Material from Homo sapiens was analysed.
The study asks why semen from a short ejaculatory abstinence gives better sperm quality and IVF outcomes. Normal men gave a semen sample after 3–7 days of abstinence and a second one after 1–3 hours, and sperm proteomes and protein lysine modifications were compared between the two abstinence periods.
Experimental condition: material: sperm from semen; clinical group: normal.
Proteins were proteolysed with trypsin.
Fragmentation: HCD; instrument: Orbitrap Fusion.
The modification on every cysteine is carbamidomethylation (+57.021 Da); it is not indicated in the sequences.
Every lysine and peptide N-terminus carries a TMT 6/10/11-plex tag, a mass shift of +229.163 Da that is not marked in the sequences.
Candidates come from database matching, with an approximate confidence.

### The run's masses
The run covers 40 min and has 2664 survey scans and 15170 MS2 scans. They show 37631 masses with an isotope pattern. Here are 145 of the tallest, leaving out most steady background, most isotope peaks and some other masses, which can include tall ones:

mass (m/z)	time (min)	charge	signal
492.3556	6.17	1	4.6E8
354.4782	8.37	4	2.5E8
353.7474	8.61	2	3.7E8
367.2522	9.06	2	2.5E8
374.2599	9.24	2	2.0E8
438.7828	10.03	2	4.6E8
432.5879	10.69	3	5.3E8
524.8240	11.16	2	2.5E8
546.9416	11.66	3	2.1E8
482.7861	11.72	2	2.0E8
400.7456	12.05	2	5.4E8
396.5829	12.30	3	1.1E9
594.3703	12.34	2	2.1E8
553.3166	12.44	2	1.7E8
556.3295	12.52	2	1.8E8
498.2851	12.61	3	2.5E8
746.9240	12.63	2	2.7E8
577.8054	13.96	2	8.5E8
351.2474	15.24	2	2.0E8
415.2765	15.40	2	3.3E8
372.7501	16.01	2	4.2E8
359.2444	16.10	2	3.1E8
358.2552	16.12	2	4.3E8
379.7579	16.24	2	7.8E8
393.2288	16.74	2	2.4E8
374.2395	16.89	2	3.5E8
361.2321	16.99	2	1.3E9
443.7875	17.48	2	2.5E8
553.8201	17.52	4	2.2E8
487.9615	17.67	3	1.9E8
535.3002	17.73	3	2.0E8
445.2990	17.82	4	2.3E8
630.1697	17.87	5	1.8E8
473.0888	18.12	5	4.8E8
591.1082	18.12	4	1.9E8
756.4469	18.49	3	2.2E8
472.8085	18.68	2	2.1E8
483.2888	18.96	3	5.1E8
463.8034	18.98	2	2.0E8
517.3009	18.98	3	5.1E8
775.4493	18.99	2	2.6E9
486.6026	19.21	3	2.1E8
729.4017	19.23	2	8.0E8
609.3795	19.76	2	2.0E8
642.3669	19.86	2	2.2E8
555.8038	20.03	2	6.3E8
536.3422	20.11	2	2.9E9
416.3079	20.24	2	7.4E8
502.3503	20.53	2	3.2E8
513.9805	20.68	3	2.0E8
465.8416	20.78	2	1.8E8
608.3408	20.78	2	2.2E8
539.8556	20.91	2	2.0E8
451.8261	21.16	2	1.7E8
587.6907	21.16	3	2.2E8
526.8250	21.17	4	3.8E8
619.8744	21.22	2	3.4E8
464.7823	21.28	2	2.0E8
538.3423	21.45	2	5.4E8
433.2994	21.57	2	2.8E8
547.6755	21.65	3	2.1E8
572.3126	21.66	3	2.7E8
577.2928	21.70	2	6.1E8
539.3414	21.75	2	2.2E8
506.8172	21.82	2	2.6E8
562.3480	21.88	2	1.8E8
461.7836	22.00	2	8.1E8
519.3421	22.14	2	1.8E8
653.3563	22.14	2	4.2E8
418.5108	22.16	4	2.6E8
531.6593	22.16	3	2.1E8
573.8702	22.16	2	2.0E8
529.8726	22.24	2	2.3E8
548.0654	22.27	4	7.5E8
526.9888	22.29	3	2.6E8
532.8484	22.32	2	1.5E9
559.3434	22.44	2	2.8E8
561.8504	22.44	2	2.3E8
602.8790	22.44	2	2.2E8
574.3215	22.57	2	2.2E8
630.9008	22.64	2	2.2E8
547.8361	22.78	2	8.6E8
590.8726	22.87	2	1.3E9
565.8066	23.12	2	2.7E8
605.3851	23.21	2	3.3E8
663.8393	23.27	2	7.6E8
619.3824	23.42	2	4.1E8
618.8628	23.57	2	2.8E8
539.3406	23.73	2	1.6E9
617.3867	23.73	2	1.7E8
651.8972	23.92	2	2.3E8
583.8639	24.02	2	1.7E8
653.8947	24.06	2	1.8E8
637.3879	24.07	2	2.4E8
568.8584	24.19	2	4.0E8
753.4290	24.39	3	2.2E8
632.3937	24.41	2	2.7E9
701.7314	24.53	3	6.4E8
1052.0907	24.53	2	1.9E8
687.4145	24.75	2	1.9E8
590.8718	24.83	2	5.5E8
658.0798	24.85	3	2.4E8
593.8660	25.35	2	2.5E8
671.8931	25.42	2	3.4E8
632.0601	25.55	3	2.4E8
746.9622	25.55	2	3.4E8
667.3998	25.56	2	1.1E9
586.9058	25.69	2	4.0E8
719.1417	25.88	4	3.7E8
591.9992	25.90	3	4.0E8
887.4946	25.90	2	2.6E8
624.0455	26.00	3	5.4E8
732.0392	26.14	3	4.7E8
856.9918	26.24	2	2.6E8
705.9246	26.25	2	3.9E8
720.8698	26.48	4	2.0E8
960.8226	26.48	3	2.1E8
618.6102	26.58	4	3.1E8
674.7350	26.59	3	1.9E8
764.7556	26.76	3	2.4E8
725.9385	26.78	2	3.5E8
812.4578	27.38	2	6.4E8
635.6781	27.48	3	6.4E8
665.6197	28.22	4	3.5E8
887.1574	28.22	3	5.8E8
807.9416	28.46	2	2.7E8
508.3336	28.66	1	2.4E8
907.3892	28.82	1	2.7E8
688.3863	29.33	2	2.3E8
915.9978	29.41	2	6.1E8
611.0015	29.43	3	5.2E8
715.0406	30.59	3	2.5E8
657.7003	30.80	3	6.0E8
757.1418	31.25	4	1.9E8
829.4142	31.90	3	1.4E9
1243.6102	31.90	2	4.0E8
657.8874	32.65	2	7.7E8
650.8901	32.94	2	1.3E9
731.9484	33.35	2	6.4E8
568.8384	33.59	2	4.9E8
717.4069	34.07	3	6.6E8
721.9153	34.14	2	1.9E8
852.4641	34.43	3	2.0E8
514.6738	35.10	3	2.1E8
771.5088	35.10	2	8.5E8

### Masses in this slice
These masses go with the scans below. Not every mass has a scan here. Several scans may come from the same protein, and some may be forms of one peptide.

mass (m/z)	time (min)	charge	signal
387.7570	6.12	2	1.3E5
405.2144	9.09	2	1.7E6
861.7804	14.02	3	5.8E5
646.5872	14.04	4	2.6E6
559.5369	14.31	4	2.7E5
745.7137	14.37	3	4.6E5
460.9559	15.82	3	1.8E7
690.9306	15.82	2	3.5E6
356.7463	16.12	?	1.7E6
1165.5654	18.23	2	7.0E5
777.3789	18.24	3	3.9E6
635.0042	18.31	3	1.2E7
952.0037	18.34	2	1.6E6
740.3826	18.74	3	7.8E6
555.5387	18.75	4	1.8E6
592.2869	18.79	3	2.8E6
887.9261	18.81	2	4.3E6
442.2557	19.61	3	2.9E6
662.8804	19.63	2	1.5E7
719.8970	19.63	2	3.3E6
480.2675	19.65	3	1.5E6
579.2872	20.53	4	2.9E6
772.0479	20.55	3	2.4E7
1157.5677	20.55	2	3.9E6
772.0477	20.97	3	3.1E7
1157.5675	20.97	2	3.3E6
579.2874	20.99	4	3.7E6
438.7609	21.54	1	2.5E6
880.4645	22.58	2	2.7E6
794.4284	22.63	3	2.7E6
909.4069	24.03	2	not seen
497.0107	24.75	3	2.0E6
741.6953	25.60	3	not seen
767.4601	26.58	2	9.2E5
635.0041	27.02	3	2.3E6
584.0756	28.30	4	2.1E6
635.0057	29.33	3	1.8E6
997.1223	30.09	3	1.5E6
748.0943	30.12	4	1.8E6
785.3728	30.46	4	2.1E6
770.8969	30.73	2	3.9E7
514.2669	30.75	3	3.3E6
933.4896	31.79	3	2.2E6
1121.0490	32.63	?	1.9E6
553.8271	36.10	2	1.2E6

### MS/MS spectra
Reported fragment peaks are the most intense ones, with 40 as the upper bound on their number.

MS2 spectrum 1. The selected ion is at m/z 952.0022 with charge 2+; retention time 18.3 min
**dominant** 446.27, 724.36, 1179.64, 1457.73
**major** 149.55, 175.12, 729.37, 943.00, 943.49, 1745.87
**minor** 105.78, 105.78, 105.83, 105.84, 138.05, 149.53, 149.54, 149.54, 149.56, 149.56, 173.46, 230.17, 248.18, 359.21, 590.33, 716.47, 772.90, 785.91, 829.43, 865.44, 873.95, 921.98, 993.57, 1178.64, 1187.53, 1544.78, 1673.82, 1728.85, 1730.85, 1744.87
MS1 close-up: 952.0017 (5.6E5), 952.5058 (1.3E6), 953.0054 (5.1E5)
Top hit: EKYNADYDLSAR
Chance of being right: 99%
Next best: none found
Ions assigned:
mz,ion
446.27,y4
724.36,y6
1179.64,b6
1457.73,b8
943.49,prec-17(2+)
943.00,prec-18(2+)
729.37,b8(2+)
175.12,y1
230.17,intact tag
772.90,y11(2+)
785.91,b9(2+)
590.33,b6(2+)
716.47,b2
829.43,b10(2+)
993.57,b4
359.21,b1
1187.53,y10
1544.78,y11

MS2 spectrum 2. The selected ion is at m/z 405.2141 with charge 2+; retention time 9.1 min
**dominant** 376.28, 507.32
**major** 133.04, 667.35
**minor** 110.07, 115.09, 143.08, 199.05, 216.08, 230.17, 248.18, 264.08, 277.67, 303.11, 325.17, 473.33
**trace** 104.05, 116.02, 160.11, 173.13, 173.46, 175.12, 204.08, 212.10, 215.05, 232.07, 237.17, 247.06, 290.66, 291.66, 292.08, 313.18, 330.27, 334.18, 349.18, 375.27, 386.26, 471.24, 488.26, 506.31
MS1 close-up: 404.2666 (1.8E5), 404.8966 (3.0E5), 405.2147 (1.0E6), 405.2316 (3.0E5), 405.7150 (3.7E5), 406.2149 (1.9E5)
Top hit: no reliable match

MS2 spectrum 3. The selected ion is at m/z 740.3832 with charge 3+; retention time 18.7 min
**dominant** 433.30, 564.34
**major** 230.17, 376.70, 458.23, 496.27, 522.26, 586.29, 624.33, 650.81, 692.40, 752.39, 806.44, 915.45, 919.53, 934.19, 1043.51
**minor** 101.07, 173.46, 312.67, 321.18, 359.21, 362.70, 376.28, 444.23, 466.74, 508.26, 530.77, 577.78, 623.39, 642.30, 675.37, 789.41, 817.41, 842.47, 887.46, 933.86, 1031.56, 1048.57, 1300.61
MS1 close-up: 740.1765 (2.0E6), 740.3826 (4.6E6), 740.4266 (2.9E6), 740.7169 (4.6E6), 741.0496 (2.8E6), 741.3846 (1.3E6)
Top hit: EHQQYQQELNQMGK
Chance of being right: 99%
Next best: none found
Ions assigned:
mz,ion
433.30,y2
564.34,y3
806.44,y5
650.81,b8(2+)
376.70,b4(2+)
752.39,b4
522.26,b6(2+)
586.29,b7(2+)
624.33,b3
915.45,b5
692.40,y4
458.23,b5(2+)
496.27,b2
1043.51,b6
230.17,intact tag
919.53,y6
376.28,y1
675.37,y4-17
642.30,b8-17(2+)
1048.57,y7
789.41,y5-17
312.67,b3(2+)
577.78,b7-17(2+)
1300.61,b8
101.07,immonium Q
359.21,b1
887.46,a5

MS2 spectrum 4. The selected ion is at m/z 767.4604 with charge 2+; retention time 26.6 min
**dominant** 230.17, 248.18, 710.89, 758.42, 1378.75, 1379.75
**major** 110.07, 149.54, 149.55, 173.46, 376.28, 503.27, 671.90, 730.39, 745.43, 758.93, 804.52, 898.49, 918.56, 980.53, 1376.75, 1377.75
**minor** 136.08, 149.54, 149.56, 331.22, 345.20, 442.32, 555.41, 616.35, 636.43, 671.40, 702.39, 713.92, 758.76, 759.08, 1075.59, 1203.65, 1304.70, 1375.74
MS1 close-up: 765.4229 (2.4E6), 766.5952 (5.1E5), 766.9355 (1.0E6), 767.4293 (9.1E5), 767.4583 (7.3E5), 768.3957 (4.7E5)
Top hit: DASINPAFLK
Chance of being right: 99%
Next best: none found
Ions assigned:
mz,ion
230.17,intact tag
804.52,y5
730.39,b5
376.28,y1
898.49,b7
503.27,b3
918.56,y6
758.93,prec-17(2+)
345.20,b1
616.35,b4
636.43,y3

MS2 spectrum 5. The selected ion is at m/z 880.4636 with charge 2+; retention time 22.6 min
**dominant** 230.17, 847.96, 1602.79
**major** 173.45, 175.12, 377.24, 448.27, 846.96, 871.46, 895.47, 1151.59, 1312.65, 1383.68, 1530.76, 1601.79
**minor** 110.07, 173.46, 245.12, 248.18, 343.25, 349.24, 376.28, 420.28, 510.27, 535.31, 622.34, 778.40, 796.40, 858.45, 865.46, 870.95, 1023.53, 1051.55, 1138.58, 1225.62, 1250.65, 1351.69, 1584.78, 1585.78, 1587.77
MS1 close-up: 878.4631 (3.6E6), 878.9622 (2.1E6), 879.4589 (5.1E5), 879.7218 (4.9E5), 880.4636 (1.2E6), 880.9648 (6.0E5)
Top hit: FASSSSVQQVTFSR
Chance of being right: 99%
Next best: none found
Ions assigned:
mz,ion
230.17,intact tag
1383.68,y13
1312.65,y12
871.46,prec-18(2+)
377.24,b1
895.47,b7
1151.59,b9
448.27,b2
175.12,y1
1023.53,b8
796.40,b6
1225.62,y11
349.24,a1
1138.58,y10
865.46,y7
1250.65,b10
535.31,b3
622.34,b4
1051.55,y9
510.27,y4
1351.69,b11
778.40,b6-18
245.12,y2-17
420.28,a2

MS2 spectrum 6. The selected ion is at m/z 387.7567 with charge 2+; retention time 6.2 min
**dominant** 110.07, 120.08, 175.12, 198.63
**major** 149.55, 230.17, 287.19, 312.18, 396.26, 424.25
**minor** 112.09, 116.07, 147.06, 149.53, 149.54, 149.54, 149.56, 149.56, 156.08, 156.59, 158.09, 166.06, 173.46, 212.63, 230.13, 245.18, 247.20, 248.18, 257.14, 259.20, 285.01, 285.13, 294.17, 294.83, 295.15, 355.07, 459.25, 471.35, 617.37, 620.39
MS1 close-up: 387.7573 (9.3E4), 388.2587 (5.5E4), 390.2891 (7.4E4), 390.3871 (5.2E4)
Top hit: unknown

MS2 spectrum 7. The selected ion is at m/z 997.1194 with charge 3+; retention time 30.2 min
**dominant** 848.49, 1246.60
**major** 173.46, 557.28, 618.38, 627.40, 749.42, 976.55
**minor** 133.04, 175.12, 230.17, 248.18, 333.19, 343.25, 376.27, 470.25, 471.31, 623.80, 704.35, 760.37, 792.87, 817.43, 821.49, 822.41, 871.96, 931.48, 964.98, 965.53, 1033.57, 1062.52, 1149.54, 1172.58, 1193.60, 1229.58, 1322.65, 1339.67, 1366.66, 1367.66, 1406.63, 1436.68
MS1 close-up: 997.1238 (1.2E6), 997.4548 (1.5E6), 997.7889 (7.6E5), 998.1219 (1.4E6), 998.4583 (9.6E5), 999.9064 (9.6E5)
Top hit: LQFMVQGCENM[Oxidation]CPSMNLFSHGTR
Chance of being right: 99%
Next best: none found
Ions assigned:
mz,ion
1246.60,y11
848.49,b5
749.42,b4
976.55,b6
618.38,b3
557.28,y5
931.48,y8
704.35,y6
1406.63,y12
1322.65,b9
1033.57,b7
333.19,y3
1062.52,y9
470.25,y4
471.31,b2
230.17,intact tag
1229.58,y11-17
1436.68,b10
1149.54,y10
1193.60,b8
817.43,y7
623.80,y11(2+)
343.25,b1
175.12,y1
133.04,immonium C(cam)

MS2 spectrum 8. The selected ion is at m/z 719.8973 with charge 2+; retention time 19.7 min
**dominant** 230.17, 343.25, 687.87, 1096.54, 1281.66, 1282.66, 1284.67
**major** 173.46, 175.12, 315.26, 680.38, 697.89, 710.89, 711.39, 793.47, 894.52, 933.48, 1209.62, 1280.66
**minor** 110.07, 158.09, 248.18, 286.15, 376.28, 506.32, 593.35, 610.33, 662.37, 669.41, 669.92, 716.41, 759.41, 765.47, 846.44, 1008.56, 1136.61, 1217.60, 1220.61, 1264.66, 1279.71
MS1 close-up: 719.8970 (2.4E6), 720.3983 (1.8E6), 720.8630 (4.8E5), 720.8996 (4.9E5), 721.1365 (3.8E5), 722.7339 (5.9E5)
Top hit: LYSSITNQQR
Chance of being right: 99%
Next best: none found
Ions assigned:
mz,ion
230.17,intact tag
1096.54,y9
343.25,b1
933.48,y8
175.12,y1
711.39,prec-17(2+)
315.26,a1
710.89,prec-18(2+)
680.38,b4
894.52,b6
793.47,b5
506.32,b2
1008.56,b7
1136.61,b8
846.44,y7
593.35,b3
286.15,y2-17
759.41,y6
158.09,y1-17
662.37,b4-18
765.47,a5

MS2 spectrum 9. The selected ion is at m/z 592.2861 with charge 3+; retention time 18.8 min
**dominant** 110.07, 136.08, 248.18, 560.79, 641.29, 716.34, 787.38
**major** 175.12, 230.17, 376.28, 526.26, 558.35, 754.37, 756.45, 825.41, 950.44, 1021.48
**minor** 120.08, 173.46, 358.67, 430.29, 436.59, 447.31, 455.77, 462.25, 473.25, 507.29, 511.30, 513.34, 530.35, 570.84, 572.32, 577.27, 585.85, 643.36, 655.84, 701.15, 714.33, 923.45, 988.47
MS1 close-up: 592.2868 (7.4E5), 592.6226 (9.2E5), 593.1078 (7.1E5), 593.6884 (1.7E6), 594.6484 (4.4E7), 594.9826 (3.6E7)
Top hit: NEQDAYAIN[Deamidated]SYTR
Chance of being right: 99%
Next best: none found
Ions assigned:
mz,ion
787.38,b5
641.29,y5
716.34,b4
136.08,immonium Y
526.26,y4
754.37,y6
230.17,intact tag
825.41,y7
1021.48,b7
175.12,y1
950.44,b6
988.47,y8
473.25,b2

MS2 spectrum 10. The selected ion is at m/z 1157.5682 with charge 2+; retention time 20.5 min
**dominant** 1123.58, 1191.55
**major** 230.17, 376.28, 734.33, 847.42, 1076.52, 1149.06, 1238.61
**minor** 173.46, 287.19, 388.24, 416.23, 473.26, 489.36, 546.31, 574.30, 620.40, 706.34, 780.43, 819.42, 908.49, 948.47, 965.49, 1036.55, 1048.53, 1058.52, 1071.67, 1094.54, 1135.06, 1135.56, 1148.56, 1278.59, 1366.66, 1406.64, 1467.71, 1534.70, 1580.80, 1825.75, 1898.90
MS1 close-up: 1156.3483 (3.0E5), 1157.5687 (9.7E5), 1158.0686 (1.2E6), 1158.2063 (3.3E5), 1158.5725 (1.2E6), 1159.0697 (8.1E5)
Top hit: GEGTCITQN[Deamidated]SQQCMLK
Chance of being right: 99%
Next best: none found
Ions assigned:
mz,ion
1123.58,y7
1191.55,b9
1238.61,y8
376.28,y1
1149.06,prec-17(2+)
230.17,intact tag
1076.52,b8
847.42,b6
734.33,b5
948.47,b7
1148.56,prec-18(2+)
780.43,y4
1467.71,y10
416.23,b2
489.36,y2
819.42,a6
1366.66,y9
620.40,y3
574.30,b4
908.49,y5
1036.55,y6
706.34,a5
1058.52,b8-18
1278.59,b10
473.26,b3
1048.53,a8
1406.64,b11
287.19,b1
546.31,a4
1580.80,y11
388.24,a2
1898.90,y14
1534.70,b12

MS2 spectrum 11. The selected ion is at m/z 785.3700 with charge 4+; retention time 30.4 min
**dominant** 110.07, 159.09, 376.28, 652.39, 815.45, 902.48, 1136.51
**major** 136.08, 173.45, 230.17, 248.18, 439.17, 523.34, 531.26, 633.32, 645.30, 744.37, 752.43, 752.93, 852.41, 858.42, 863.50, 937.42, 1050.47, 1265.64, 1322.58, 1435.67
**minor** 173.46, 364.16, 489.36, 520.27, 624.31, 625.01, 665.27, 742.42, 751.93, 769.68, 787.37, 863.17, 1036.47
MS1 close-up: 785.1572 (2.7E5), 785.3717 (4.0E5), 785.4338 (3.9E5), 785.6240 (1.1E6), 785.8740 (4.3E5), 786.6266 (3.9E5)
Top hit: EGDNVNYDWIHWDPEHSYEFK
Chance of being right: 99%
Next best: none found
Ions assigned:
mz,ion
110.07,immonium H
1136.51,b8
902.48,y5
376.28,y1
815.45,y4
159.09,immonium W
652.39,y3
937.42,b13(2+)
523.34,y2
645.30,b4
1050.47,b15(2+)
633.32,y8(2+)
858.42,b6
744.37,b5
230.17,intact tag
1435.67,b10
1322.58,b9
852.41,y11(2+)
136.08,immonium Y
1265.64,y8
439.17,int. HWD
531.26,b3
520.27,y6(2+)
624.31,y8-18(2+)
364.16,int. PEH

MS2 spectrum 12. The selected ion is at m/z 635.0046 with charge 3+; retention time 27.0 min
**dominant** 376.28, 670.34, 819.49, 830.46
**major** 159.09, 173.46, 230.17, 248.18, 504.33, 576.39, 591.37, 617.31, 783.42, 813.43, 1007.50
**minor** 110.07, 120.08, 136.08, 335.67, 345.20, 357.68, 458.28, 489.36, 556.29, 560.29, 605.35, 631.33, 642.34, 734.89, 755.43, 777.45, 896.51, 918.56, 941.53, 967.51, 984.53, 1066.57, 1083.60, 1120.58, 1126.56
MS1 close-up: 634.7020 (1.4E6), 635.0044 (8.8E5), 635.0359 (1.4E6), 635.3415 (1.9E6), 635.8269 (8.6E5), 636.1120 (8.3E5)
Top hit: DPNNLLN[Deamidated]DWSQK
Chance of being right: 98%
Next best: none found
Ions assigned:
mz,ion
670.34,b4
376.28,y1
159.09,immonium W
591.37,y3
783.42,b5
1007.50,y6
230.17,intact tag
504.33,y2
777.45,y4
345.20,b1
556.29,b3
1126.56,b8
896.51,b6
755.43,a5
1120.58,y7
642.34,a4

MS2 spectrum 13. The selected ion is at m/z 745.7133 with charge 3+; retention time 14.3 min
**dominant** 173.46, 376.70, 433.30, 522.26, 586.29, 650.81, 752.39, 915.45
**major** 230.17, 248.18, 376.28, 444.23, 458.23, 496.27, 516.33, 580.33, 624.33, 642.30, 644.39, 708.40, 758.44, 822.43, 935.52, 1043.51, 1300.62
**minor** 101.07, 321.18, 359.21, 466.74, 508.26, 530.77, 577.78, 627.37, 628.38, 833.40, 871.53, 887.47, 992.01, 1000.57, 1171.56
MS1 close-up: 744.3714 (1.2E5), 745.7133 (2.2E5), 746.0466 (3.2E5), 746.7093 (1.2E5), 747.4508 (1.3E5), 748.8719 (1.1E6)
Relative to scan 3, the neutral mass is about 15.99 Da heavier. The peaks in common include that scan's b5(2+), b6, b6(2+), b7(2+), b8, b8(2+), y1 and y2. Shifted by that mass: that scan's y3 to 580.33, y4 to 708.40, y5 to 822.43, y6 to 935.52.
Top hit: EHQQYQQELNQM[Oxidation]GK
Chance of being right: 99%
Next best: none found
Ions assigned:
mz,ion
433.30,y2
650.81,b8(2+)
522.26,b6(2+)
752.39,b4
376.70,b4(2+)
586.29,b7(2+)
915.45,b5
1043.51,b6
758.44,y5-64
624.33,b3
822.43,y5
496.27,b2
580.33,y3
230.17,intact tag
516.33,y3-64
376.28,y1
458.23,b5(2+)
1300.62,b8
644.39,y4-64
708.40,y4
642.30,b8-17(2+)
935.52,y6
577.78,b7-17(2+)
1000.57,y7-64
101.07,immonium Q
359.21,b1
1171.56,b7

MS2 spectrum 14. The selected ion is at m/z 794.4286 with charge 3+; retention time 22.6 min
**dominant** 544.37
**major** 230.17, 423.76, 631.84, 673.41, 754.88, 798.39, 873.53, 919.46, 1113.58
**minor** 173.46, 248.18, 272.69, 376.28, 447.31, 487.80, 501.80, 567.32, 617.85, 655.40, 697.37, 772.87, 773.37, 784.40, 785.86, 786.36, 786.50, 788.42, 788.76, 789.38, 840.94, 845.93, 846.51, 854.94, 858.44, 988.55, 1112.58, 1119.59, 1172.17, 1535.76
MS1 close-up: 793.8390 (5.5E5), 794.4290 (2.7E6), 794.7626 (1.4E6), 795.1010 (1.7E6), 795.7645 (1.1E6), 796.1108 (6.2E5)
Top hit: SGKDGVMEMN[Deamidated]SIEPAK
Chance of being right: 99%
Next best: none found
Ions assigned:
mz,ion
544.37,y3
754.88,b10(2+)
798.39,b11(2+)
423.76,b4(2+)
673.41,y4
919.46,b13(2+)
631.84,b8(2+)
873.53,y6
230.17,intact tag
376.28,y1
788.76,prec-17(3+)
789.38,b11-18(2+)
988.55,y7
854.94,b12(2+)
567.32,b7(2+)
447.31,y2
697.37,b9(2+)
655.40,y4-18
501.80,b6(2+)
786.50,y5
788.42,prec-18(3+)
1119.59,y8
845.93,b12-18(2+)
1535.76,y12
846.51,b4
272.69,y3(2+)

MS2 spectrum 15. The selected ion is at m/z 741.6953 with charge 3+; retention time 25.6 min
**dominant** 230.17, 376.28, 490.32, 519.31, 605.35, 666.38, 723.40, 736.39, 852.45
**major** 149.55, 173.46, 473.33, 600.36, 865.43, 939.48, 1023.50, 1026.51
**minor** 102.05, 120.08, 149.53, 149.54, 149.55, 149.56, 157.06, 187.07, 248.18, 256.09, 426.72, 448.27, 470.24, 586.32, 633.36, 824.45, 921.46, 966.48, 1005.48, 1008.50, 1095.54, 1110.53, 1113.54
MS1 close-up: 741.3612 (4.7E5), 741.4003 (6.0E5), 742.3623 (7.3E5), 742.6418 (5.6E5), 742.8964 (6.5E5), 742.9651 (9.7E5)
Top hit: FAAFGESSSSGTEMN[Deamidated]NK
Chance of being right: 98%
Next best: none found
Ions assigned:
mz,ion
736.39,y4
852.45,b6
605.35,y3
666.38,b4
230.17,intact tag
490.32,y2
519.31,b3
723.40,b5
376.28,y1
939.48,b7
865.43,y5
1023.50,y7
1026.51,b8
1113.54,b9
448.27,b2
102.05,immonium E
187.07,int. GE
1008.50,b8-18
1110.53,y8
921.46,b7-18
824.45,a6
966.48,y6
1095.54,b9-18
120.08,immonium F
1005.48,y7-18

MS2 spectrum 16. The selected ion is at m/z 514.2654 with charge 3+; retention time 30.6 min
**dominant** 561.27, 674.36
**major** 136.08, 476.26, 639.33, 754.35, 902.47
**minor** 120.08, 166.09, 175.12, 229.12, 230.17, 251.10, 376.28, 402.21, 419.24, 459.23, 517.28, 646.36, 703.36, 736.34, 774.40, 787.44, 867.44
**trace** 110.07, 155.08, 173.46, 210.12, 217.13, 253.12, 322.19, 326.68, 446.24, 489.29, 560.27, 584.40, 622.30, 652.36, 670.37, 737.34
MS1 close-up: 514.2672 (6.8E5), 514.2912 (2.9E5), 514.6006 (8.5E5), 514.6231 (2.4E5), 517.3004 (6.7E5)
Top hit: SEDLLDYGPFR
Chance of being right: 99%
Next best: none found
Ions assigned:
mz,ion
561.27,b3
674.36,b4
754.35,y6
639.33,y5
476.26,y4
902.47,b6
136.08,immonium Y
419.24,y3
230.17,intact tag
175.12,y1
787.44,b5
120.08,immonium F
459.23,y4-17
646.36,a4
402.21,y3-17
867.44,y7
229.12,int. DL
736.34,y6-18
446.24,b2
622.30,y5-17
210.12,y3(2+)
155.08,int. GP
322.19,y2

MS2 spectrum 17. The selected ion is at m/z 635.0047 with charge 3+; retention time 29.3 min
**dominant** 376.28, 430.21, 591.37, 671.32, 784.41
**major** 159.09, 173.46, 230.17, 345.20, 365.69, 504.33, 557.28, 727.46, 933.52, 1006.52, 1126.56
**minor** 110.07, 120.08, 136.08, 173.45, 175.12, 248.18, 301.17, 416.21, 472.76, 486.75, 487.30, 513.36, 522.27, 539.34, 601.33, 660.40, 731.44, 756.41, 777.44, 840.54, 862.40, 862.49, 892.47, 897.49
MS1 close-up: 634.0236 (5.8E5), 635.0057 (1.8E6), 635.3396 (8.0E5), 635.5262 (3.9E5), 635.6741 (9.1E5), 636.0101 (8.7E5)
The same precursor as scan 12, but 2 min later. A modification may sit on another residue here, which would move the fragments between the two sites. Shared peaks include scan 12's b1, b8, y1, y2, y3 and y4.
Top hit: DPN[Deamidated]NLLNDWSQK
Chance of being right: 95%
Next best: none found
Ions assigned:
mz,ion
591.37,y3
671.32,b4
784.41,b5
376.28,y1
159.09,immonium W
504.33,y2
230.17,intact tag
1126.56,b8
557.28,b3
1006.52,y6
345.20,b1
777.44,y4
897.49,b6
756.41,a5
892.47,y5
487.30,y2-17

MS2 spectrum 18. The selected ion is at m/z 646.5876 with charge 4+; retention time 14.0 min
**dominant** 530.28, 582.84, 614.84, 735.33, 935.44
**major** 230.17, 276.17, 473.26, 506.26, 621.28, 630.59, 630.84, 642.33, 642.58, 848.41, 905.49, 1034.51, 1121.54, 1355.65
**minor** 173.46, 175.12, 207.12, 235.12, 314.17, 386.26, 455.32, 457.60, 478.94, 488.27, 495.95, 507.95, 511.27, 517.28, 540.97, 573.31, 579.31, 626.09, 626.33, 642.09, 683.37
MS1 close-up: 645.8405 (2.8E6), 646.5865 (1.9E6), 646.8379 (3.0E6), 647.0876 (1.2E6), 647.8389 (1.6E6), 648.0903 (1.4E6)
Top hit: QDGPM[Oxidation]PKPHSVSLNDTETR
Chance of being right: 99%
Next best: none found
Ions assigned:
mz,ion
935.44,y8
530.28,b3
614.84,b7(2+)
735.33,y6
630.59,prec-64(4+)
630.84,prec-64(4+) 13C
1121.54,y10
473.26,b2
276.17,y2
506.26,y4
1034.51,y9
905.49,y14(2+)
642.33,prec-17(4+)
1355.65,y12
848.41,y7
230.17,intact tag
621.28,y5
642.58,prec-17(4+) 13C
642.09,prec-18(4+)
488.27,b9(3+)
517.28,b10(3+)
175.12,y1
455.32,int. PK
207.12,int. PH-28
235.12,int. PH
579.31,b12(3+)

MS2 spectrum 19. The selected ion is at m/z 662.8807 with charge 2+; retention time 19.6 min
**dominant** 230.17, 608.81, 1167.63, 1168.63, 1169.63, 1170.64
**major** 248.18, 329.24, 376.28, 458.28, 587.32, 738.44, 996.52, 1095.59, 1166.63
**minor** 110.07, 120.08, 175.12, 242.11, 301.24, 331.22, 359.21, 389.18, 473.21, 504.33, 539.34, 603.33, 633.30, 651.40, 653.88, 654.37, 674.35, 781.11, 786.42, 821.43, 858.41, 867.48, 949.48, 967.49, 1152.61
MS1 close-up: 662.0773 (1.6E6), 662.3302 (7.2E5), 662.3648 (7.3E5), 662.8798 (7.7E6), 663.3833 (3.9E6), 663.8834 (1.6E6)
Top hit: VEESFQK
Chance of being right: 99%
Next best: none found
Ions assigned:
mz,ion
230.17,intact tag
996.52,y6
376.28,y1
329.24,b1
587.32,b3
738.44,y4
458.28,b2
301.24,a1
867.48,y5
654.37,prec-17(2+)
949.48,b6
674.35,b4
653.88,prec-18(2+)
504.33,y2
821.43,b5
120.08,immonium F
651.40,y3

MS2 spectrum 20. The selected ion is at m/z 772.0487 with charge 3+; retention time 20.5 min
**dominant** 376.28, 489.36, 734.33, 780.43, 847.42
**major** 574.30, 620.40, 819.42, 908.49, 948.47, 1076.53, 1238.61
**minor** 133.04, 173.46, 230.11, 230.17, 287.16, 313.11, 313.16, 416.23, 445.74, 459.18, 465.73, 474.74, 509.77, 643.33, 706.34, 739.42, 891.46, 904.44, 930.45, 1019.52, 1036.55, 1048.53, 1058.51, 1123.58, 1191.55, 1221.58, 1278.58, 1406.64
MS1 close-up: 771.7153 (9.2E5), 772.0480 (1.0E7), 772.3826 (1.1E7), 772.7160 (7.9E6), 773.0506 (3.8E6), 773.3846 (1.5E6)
The same neutral mass as scan 10, at another charge and at about the same time. Recurring here: that scan's y1, y2, y3, y4, y5, y6, y7 and y8.
Top hit: GEGTCITQN[Deamidated]SQQCMLK
Chance of being right: 99%
Next best: none found
Ions assigned:
mz,ion
734.33,b5
376.28,y1
780.43,y4
489.36,y2
847.42,b6
620.40,y3
948.47,b7
908.49,y5
1076.53,b8
1238.61,y8
819.42,a6
574.30,b4
1278.58,b10
891.46,y5-17
930.45,b7-18
1191.55,b9
706.34,a5
1036.55,y6
230.17,intact tag
133.04,immonium C(cam)
1123.58,y7
230.11,int. TQ
1019.52,y6-17
1058.51,b8-18
416.23,b2
1048.53,a8
1406.64,b11
1221.58,y8-17
459.18,int. QN[Deamidated]SQ

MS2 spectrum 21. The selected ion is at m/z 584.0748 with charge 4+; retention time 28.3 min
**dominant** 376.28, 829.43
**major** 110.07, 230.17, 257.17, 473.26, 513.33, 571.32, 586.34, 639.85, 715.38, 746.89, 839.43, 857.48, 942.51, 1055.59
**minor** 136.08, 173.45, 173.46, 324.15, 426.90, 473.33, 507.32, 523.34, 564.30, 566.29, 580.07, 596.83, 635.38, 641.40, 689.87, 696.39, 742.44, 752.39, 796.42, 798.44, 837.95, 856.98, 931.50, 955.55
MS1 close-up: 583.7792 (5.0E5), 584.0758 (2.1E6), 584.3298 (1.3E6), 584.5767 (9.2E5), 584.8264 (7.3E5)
Top hit: QDIENILHWNVTQHK
Chance of being right: 99%
Next best: none found
Ions assigned:
mz,ion
829.43,b5
376.28,y1
513.33,y2
639.85,y8(2+)
746.89,b10(2+)
110.07,immonium H
942.51,b6
571.32,y7(2+)
715.38,b4
473.26,b2
230.17,intact tag
1055.59,b7
257.17,y2(2+)
586.34,b3
742.44,y4
696.39,y9(2+)
796.42,b11(2+)
837.95,b12-18(2+)
955.55,y6
596.83,b8(2+)
641.40,y3
426.90,y8(3+)
324.15,int. HW
689.87,b9(2+)

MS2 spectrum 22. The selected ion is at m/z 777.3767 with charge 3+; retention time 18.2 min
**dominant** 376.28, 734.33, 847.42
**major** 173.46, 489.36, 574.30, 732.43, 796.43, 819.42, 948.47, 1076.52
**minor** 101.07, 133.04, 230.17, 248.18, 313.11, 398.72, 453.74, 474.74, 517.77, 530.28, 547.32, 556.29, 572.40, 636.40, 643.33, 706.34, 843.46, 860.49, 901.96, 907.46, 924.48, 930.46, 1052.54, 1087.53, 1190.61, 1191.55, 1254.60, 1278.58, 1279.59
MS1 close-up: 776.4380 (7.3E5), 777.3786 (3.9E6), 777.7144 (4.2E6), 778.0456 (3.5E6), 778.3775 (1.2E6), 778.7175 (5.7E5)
Relative to scan 20, the neutral mass is about 15.98 Da heavier. Shared peaks include that scan's b5, b6, b7, b8, b9, b10, y1 and y2. Moved by the same mass: scan 20's y3 to 636.40, y4 to 796.43, y5 to 924.48, y6 to 1052.54, y8 to 1254.60.
Top hit: GEGTCITQN[Deamidated]SQQCM[Oxidation]LK
Chance of being right: 98%
Next best: none found
Ions assigned:
mz,ion
734.33,b5
376.28,y1
847.42,b6
489.36,y2
948.47,b7
796.43,y4
732.43,y4-64
1076.52,b8
819.42,a6
574.30,b4
572.40,y3-64
636.40,y3
924.48,y5
230.17,intact tag
706.34,a5
860.49,y5-64
930.46,b7-18
1191.55,b9
1190.61,y8-64
133.04,immonium C(cam)
1279.59,b10 13C
1278.58,b10
101.07,immonium Q
1254.60,y8
556.29,b4-18
1052.54,y6
398.72,y4(2+)
907.46,y5-17

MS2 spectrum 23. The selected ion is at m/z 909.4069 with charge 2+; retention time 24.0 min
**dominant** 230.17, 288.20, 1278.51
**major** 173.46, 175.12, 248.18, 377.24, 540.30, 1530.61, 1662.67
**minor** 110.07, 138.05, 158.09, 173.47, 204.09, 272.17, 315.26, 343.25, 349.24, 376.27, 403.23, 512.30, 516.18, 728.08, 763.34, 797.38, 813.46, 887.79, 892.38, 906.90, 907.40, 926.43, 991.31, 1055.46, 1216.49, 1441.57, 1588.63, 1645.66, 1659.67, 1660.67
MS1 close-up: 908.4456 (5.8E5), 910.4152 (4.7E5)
Top hit: FYPCEECAEDLR
Chance of being right: 99%
Next best: none found
Ions assigned:
mz,ion
288.20,y2
230.17,intact tag
1278.51,y10
377.24,b1
540.30,b2
1530.61,b10
175.12,y1
1441.57,y11
349.24,a1
1055.46,b6
512.30,a2
403.23,y3
892.38,y7
763.34,y6
926.43,b5
158.09,y1-17
516.18,int. PCEE

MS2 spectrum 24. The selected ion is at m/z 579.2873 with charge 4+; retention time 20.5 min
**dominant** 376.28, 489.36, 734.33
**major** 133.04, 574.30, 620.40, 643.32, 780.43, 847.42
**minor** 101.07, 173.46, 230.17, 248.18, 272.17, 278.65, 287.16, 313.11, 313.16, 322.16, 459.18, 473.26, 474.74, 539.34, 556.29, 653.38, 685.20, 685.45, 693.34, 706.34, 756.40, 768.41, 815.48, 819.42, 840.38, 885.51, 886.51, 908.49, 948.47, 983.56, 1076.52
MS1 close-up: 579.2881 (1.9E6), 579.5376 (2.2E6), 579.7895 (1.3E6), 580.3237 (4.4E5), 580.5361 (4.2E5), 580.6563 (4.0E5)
The same neutral mass as scan 10, at another charge and at about the same time. The peaks in common include that scan's b6, b7, b8, y1, y2, y3, y4 and y5.
Top hit: GEGTCITQN[Deamidated]SQQCMLK
Chance of being right: 65%
Next best: GEGTCITQNSQ[Deamidated]QCMLK (15%)
Ions assigned under the best match:
mz,ion
376.28,y1
489.36,y2
734.33,b5
620.40,y3
780.43,y4
574.30,b4
847.42,b6
133.04,immonium C(cam)
230.17,intact tag
706.34,a5
948.47,b7
556.29,b4-18
908.49,y5
473.26,b3
819.42,a6
1076.52,b8
101.07,immonium Q
459.18,int. QN[Deamidated]SQ

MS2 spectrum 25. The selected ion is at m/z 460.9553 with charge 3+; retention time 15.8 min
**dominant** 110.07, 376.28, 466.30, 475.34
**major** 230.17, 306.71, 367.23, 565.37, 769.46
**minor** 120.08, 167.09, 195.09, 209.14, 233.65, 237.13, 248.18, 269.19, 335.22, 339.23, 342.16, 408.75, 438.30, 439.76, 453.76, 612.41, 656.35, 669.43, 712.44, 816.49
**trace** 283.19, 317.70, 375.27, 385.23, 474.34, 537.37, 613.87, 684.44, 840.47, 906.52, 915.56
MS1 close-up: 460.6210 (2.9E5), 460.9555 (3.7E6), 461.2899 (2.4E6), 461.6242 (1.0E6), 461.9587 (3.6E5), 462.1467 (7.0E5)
Top hit: HVVFGHVK
Chance of being right: 99%
Next best: none found
Ions assigned:
mz,ion
475.34,y2
376.28,y1
110.07,immonium H
466.30,b2
769.46,b5
367.23,b1
565.37,b3
306.71,y3(2+)
230.17,intact tag
712.44,b4
669.43,y4
120.08,immonium F
816.49,y5
167.09,int. GH-28
612.41,y3
195.09,int. GH
335.22,y4(2+)
453.76,b6(2+)
438.30,a2
408.75,y5(2+)
209.14,int. HV-28
233.65,b2(2+)
342.16,int. FGH
339.23,a1
237.13,int. HV
684.44,a4
915.56,y6
537.37,a3
283.19,b3(2+)
385.23,b5(2+)
906.52,b6

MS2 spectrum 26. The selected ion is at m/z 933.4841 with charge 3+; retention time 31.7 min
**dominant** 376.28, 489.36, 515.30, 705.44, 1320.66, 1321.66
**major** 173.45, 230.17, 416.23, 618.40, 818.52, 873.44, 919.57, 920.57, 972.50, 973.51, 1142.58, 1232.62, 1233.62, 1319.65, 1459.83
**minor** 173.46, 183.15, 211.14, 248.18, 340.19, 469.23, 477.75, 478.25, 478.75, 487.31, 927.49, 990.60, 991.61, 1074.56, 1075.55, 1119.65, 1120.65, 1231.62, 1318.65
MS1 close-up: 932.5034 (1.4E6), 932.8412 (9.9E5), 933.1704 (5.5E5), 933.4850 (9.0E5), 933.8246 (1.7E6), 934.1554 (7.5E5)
Top hit: GEVPCTVTSASPLEEATLSELK, carrying a sodium ion in place of a proton (+21.982 Da) at an undetermined site
Chance of being right: 90%
Next best: none found
Ions assigned:
mz,ion
515.30,b3
705.44,y4
376.28,y1
489.36,y2
230.17,intact tag
1142.58,y19(2+)
920.57,y6 13C
416.23,b2
618.40,y3
919.57,y6
818.52,y5
873.44,b6
972.50,b7
991.61,y7 13C
927.49,prec-18(3+)
1318.65,b11
990.60,y7
487.31,a3
183.15,int. PL-28
211.14,int. PL
1231.62,b10
1119.65,y8

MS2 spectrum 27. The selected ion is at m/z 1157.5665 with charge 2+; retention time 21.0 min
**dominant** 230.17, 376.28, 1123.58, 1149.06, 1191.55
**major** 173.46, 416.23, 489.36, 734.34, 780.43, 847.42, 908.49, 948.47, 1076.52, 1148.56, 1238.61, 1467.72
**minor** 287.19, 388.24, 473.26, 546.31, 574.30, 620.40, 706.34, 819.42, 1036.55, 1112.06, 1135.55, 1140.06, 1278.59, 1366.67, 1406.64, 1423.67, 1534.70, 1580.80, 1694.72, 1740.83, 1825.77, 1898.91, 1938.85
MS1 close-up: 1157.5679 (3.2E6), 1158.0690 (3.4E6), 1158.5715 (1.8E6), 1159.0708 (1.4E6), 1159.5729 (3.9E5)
Same precursor as scan 10. The peaks in common include scan 10's y5, y6, y7, y8, y9, y10, y11 and y14.
Top hit: GEGTCITQN[Deamidated]SQQCMLK
Chance of being right: 99%
Next best: none found
Ions assigned:
mz,ion
1191.55,b9
1123.58,y7
376.28,y1
1149.06,prec-17(2+)
230.17,intact tag
734.34,b5
1467.72,y10
847.42,b6
780.43,y4
1148.56,prec-18(2+)
489.36,y2
416.23,b2
948.47,b7
1238.61,y8
1076.52,b8
908.49,y5
819.42,a6
620.40,y3
574.30,b4
1534.70,b12
1406.64,b11
706.34,a5
1366.67,y9
388.24,a2
1825.77,b14
1938.85,b15
287.19,b1
1278.59,b10
473.26,b3
1694.72,b13
546.31,a4
1898.91,y14
1036.55,y6
1580.80,y11
1740.83,y12

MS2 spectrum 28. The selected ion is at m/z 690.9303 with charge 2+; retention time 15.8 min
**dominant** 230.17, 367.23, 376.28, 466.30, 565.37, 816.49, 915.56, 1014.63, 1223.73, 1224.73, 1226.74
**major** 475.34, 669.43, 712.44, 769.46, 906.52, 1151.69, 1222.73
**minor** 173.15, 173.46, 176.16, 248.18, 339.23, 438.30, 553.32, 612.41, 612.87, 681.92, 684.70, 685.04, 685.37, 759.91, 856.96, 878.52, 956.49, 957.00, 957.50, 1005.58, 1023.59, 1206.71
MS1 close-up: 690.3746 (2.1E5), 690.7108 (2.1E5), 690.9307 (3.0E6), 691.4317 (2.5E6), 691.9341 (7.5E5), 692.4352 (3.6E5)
Same neutral mass as scan 25, at another charge and at about the same time. The peaks in common include scan 25's b5, b6, y1, y2, y3, y4, y5 and y6.
Top hit: HVVFGHVK
Chance of being right: 99%
Next best: none found
Ions assigned:
mz,ion
230.17,intact tag
367.23,b1
915.56,y6
466.30,b2
816.49,y5
376.28,y1
1014.63,y7
565.37,b3
669.43,y4
475.34,y2
906.52,b6
712.44,b4
769.46,b5
612.41,y3
339.23,a1
1005.58,b7
878.52,a6
438.30,a2
681.92,prec-18(2+)

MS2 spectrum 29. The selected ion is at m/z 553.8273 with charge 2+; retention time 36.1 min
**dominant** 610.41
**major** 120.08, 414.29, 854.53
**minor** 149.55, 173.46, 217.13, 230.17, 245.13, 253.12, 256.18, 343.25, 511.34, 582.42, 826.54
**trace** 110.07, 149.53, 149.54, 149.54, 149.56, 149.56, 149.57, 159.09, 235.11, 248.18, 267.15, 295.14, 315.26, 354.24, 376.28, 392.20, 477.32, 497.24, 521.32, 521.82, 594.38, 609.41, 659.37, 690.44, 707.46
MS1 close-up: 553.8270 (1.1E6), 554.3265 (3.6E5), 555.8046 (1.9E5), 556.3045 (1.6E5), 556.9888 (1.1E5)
Top hit: LAPVPFFS
Chance of being right: 99%
Next best: none found
Ions assigned:
mz,ion
610.41,b4
120.08,immonium F
414.29,b2
854.53,b6
217.13,int. PF-28
245.13,int. PF
582.42,a4
826.54,a6
253.12,y2
343.25,b1
511.34,b3
230.17,intact tag
497.24,y4
392.20,int. PFF
315.26,a1
235.11,y2-18
295.14,int. FF
267.15,int. FF-28
707.46,b5

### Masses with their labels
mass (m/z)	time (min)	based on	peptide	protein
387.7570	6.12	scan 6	unlabelled	-
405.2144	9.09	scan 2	unlabelled	-
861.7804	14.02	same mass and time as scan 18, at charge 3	QDGPM[Oxidation]PKPHSVSLNDTETR	VAPA
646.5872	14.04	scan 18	QDGPM[Oxidation]PKPHSVSLNDTETR	VAPA
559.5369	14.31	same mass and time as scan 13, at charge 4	EHQQYQQELNQM[Oxidation]GK	CFAP141
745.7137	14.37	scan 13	EHQQYQQELNQM[Oxidation]GK	CFAP141
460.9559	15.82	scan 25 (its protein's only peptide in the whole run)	HVVFGHVK	PPIF (rests on one peptide)
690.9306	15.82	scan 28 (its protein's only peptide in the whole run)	HVVFGHVK	PPIF (rests on one peptide)
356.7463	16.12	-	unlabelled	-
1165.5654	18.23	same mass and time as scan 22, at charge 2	GEGTCITQN[Deamidated]SQQCM[Oxidation]LK	ACRV1
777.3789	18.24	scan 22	GEGTCITQN[Deamidated]SQQCM[Oxidation]LK	ACRV1
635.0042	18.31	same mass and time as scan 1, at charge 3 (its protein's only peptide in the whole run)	EKYNADYDLSAR	MTX1 (rests on one peptide)
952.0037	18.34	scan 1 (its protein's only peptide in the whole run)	EKYNADYDLSAR	MTX1 (rests on one peptide)
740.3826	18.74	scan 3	EHQQYQQELNQMGK	CFAP141
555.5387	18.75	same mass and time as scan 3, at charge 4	EHQQYQQELNQMGK	CFAP141
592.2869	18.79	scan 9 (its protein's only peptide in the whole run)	NEQDAYAIN[Deamidated]SYTR	ACAT1 (rests on one peptide)
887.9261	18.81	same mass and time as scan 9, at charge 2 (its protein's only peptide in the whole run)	NEQDAYAIN[Deamidated]SYTR	ACAT1 (rests on one peptide)
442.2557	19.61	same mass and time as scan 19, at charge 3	VEESFQK	CFAP141
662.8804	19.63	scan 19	VEESFQK	CFAP141
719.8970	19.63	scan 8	LYSSITNQQR	ALMS1
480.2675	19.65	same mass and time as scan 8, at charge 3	LYSSITNQQR	ALMS1
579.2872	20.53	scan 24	GEGTCITQN[Deamidated]SQQCMLK (uncertain)	ACRV1, if the peptide is right
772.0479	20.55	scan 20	GEGTCITQN[Deamidated]SQQCMLK	ACRV1
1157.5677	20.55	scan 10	GEGTCITQN[Deamidated]SQQCMLK	ACRV1
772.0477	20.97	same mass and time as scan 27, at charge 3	GEGTCITQN[Deamidated]SQQCMLK	ACRV1
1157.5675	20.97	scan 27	GEGTCITQN[Deamidated]SQQCMLK	ACRV1
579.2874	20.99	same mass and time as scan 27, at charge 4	GEGTCITQN[Deamidated]SQQCMLK	ACRV1
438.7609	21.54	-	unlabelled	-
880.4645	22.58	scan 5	FASSSSVQQVTFSR	ALMS1
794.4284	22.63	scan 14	SGKDGVMEMN[Deamidated]SIEPAK	SLC2A3
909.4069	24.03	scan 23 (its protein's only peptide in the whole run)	FYPCEECAEDLR	GFER (rests on one peptide)
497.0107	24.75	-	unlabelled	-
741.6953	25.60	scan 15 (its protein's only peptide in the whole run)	FAAFGESSSSGTEMN[Deamidated]NK	TPPP2 (rests on one peptide)
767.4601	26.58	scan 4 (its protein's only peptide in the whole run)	DASINPAFLK	ANKAR (rests on one peptide)
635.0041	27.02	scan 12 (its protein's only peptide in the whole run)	DPNNLLN[Deamidated]DWSQK	PSMD12 (rests on one peptide)
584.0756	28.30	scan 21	QDIENILHWNVTQHK	ACO1
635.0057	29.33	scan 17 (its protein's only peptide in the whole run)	DPN[Deamidated]NLLNDWSQK	PSMD12 (rests on one peptide)
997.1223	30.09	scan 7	LQFMVQGCENM[Oxidation]CPSMNLFSHGTR	ACRV1
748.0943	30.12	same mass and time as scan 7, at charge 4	LQFMVQGCENM[Oxidation]CPSMNLFSHGTR	ACRV1
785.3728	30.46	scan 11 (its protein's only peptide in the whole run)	EGDNVNYDWIHWDPEHSYEFK	GBE1 (rests on one peptide)
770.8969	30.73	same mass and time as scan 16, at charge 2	SEDLLDYGPFR	RPN1
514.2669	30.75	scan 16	SEDLLDYGPFR	RPN1
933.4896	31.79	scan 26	GEVPCTVTSASPLEEATLSELK with a sodium ion in place of a proton (+21.982 Da) (unlocalised)	ATP5PO
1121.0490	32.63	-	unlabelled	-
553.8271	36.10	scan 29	LAPVPFFS	APRT

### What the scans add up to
- Scans 3, 13 and 19: 2 peptides of Cilia- and flagella-associated protein 141 (CFAP141, Q5VU69). These scans cover residues 9-15 and 81-94 of its 101 residues.
- Scans 5 and 8: 2 peptides of Centrosome-associated protein ALMS1 (ALMS1, Q8TCU4). These scans cover residues 3244-3257 and 3808-3817 of its 4168 residues.
- Scans 7, 10, 20, 22 and 27: 2 peptides of Acrosomal protein SP-10 (ACRV1, P26436). These scans cover residues 205-220 and 228-250 of its 265 residues. Scan 24 may belong here too.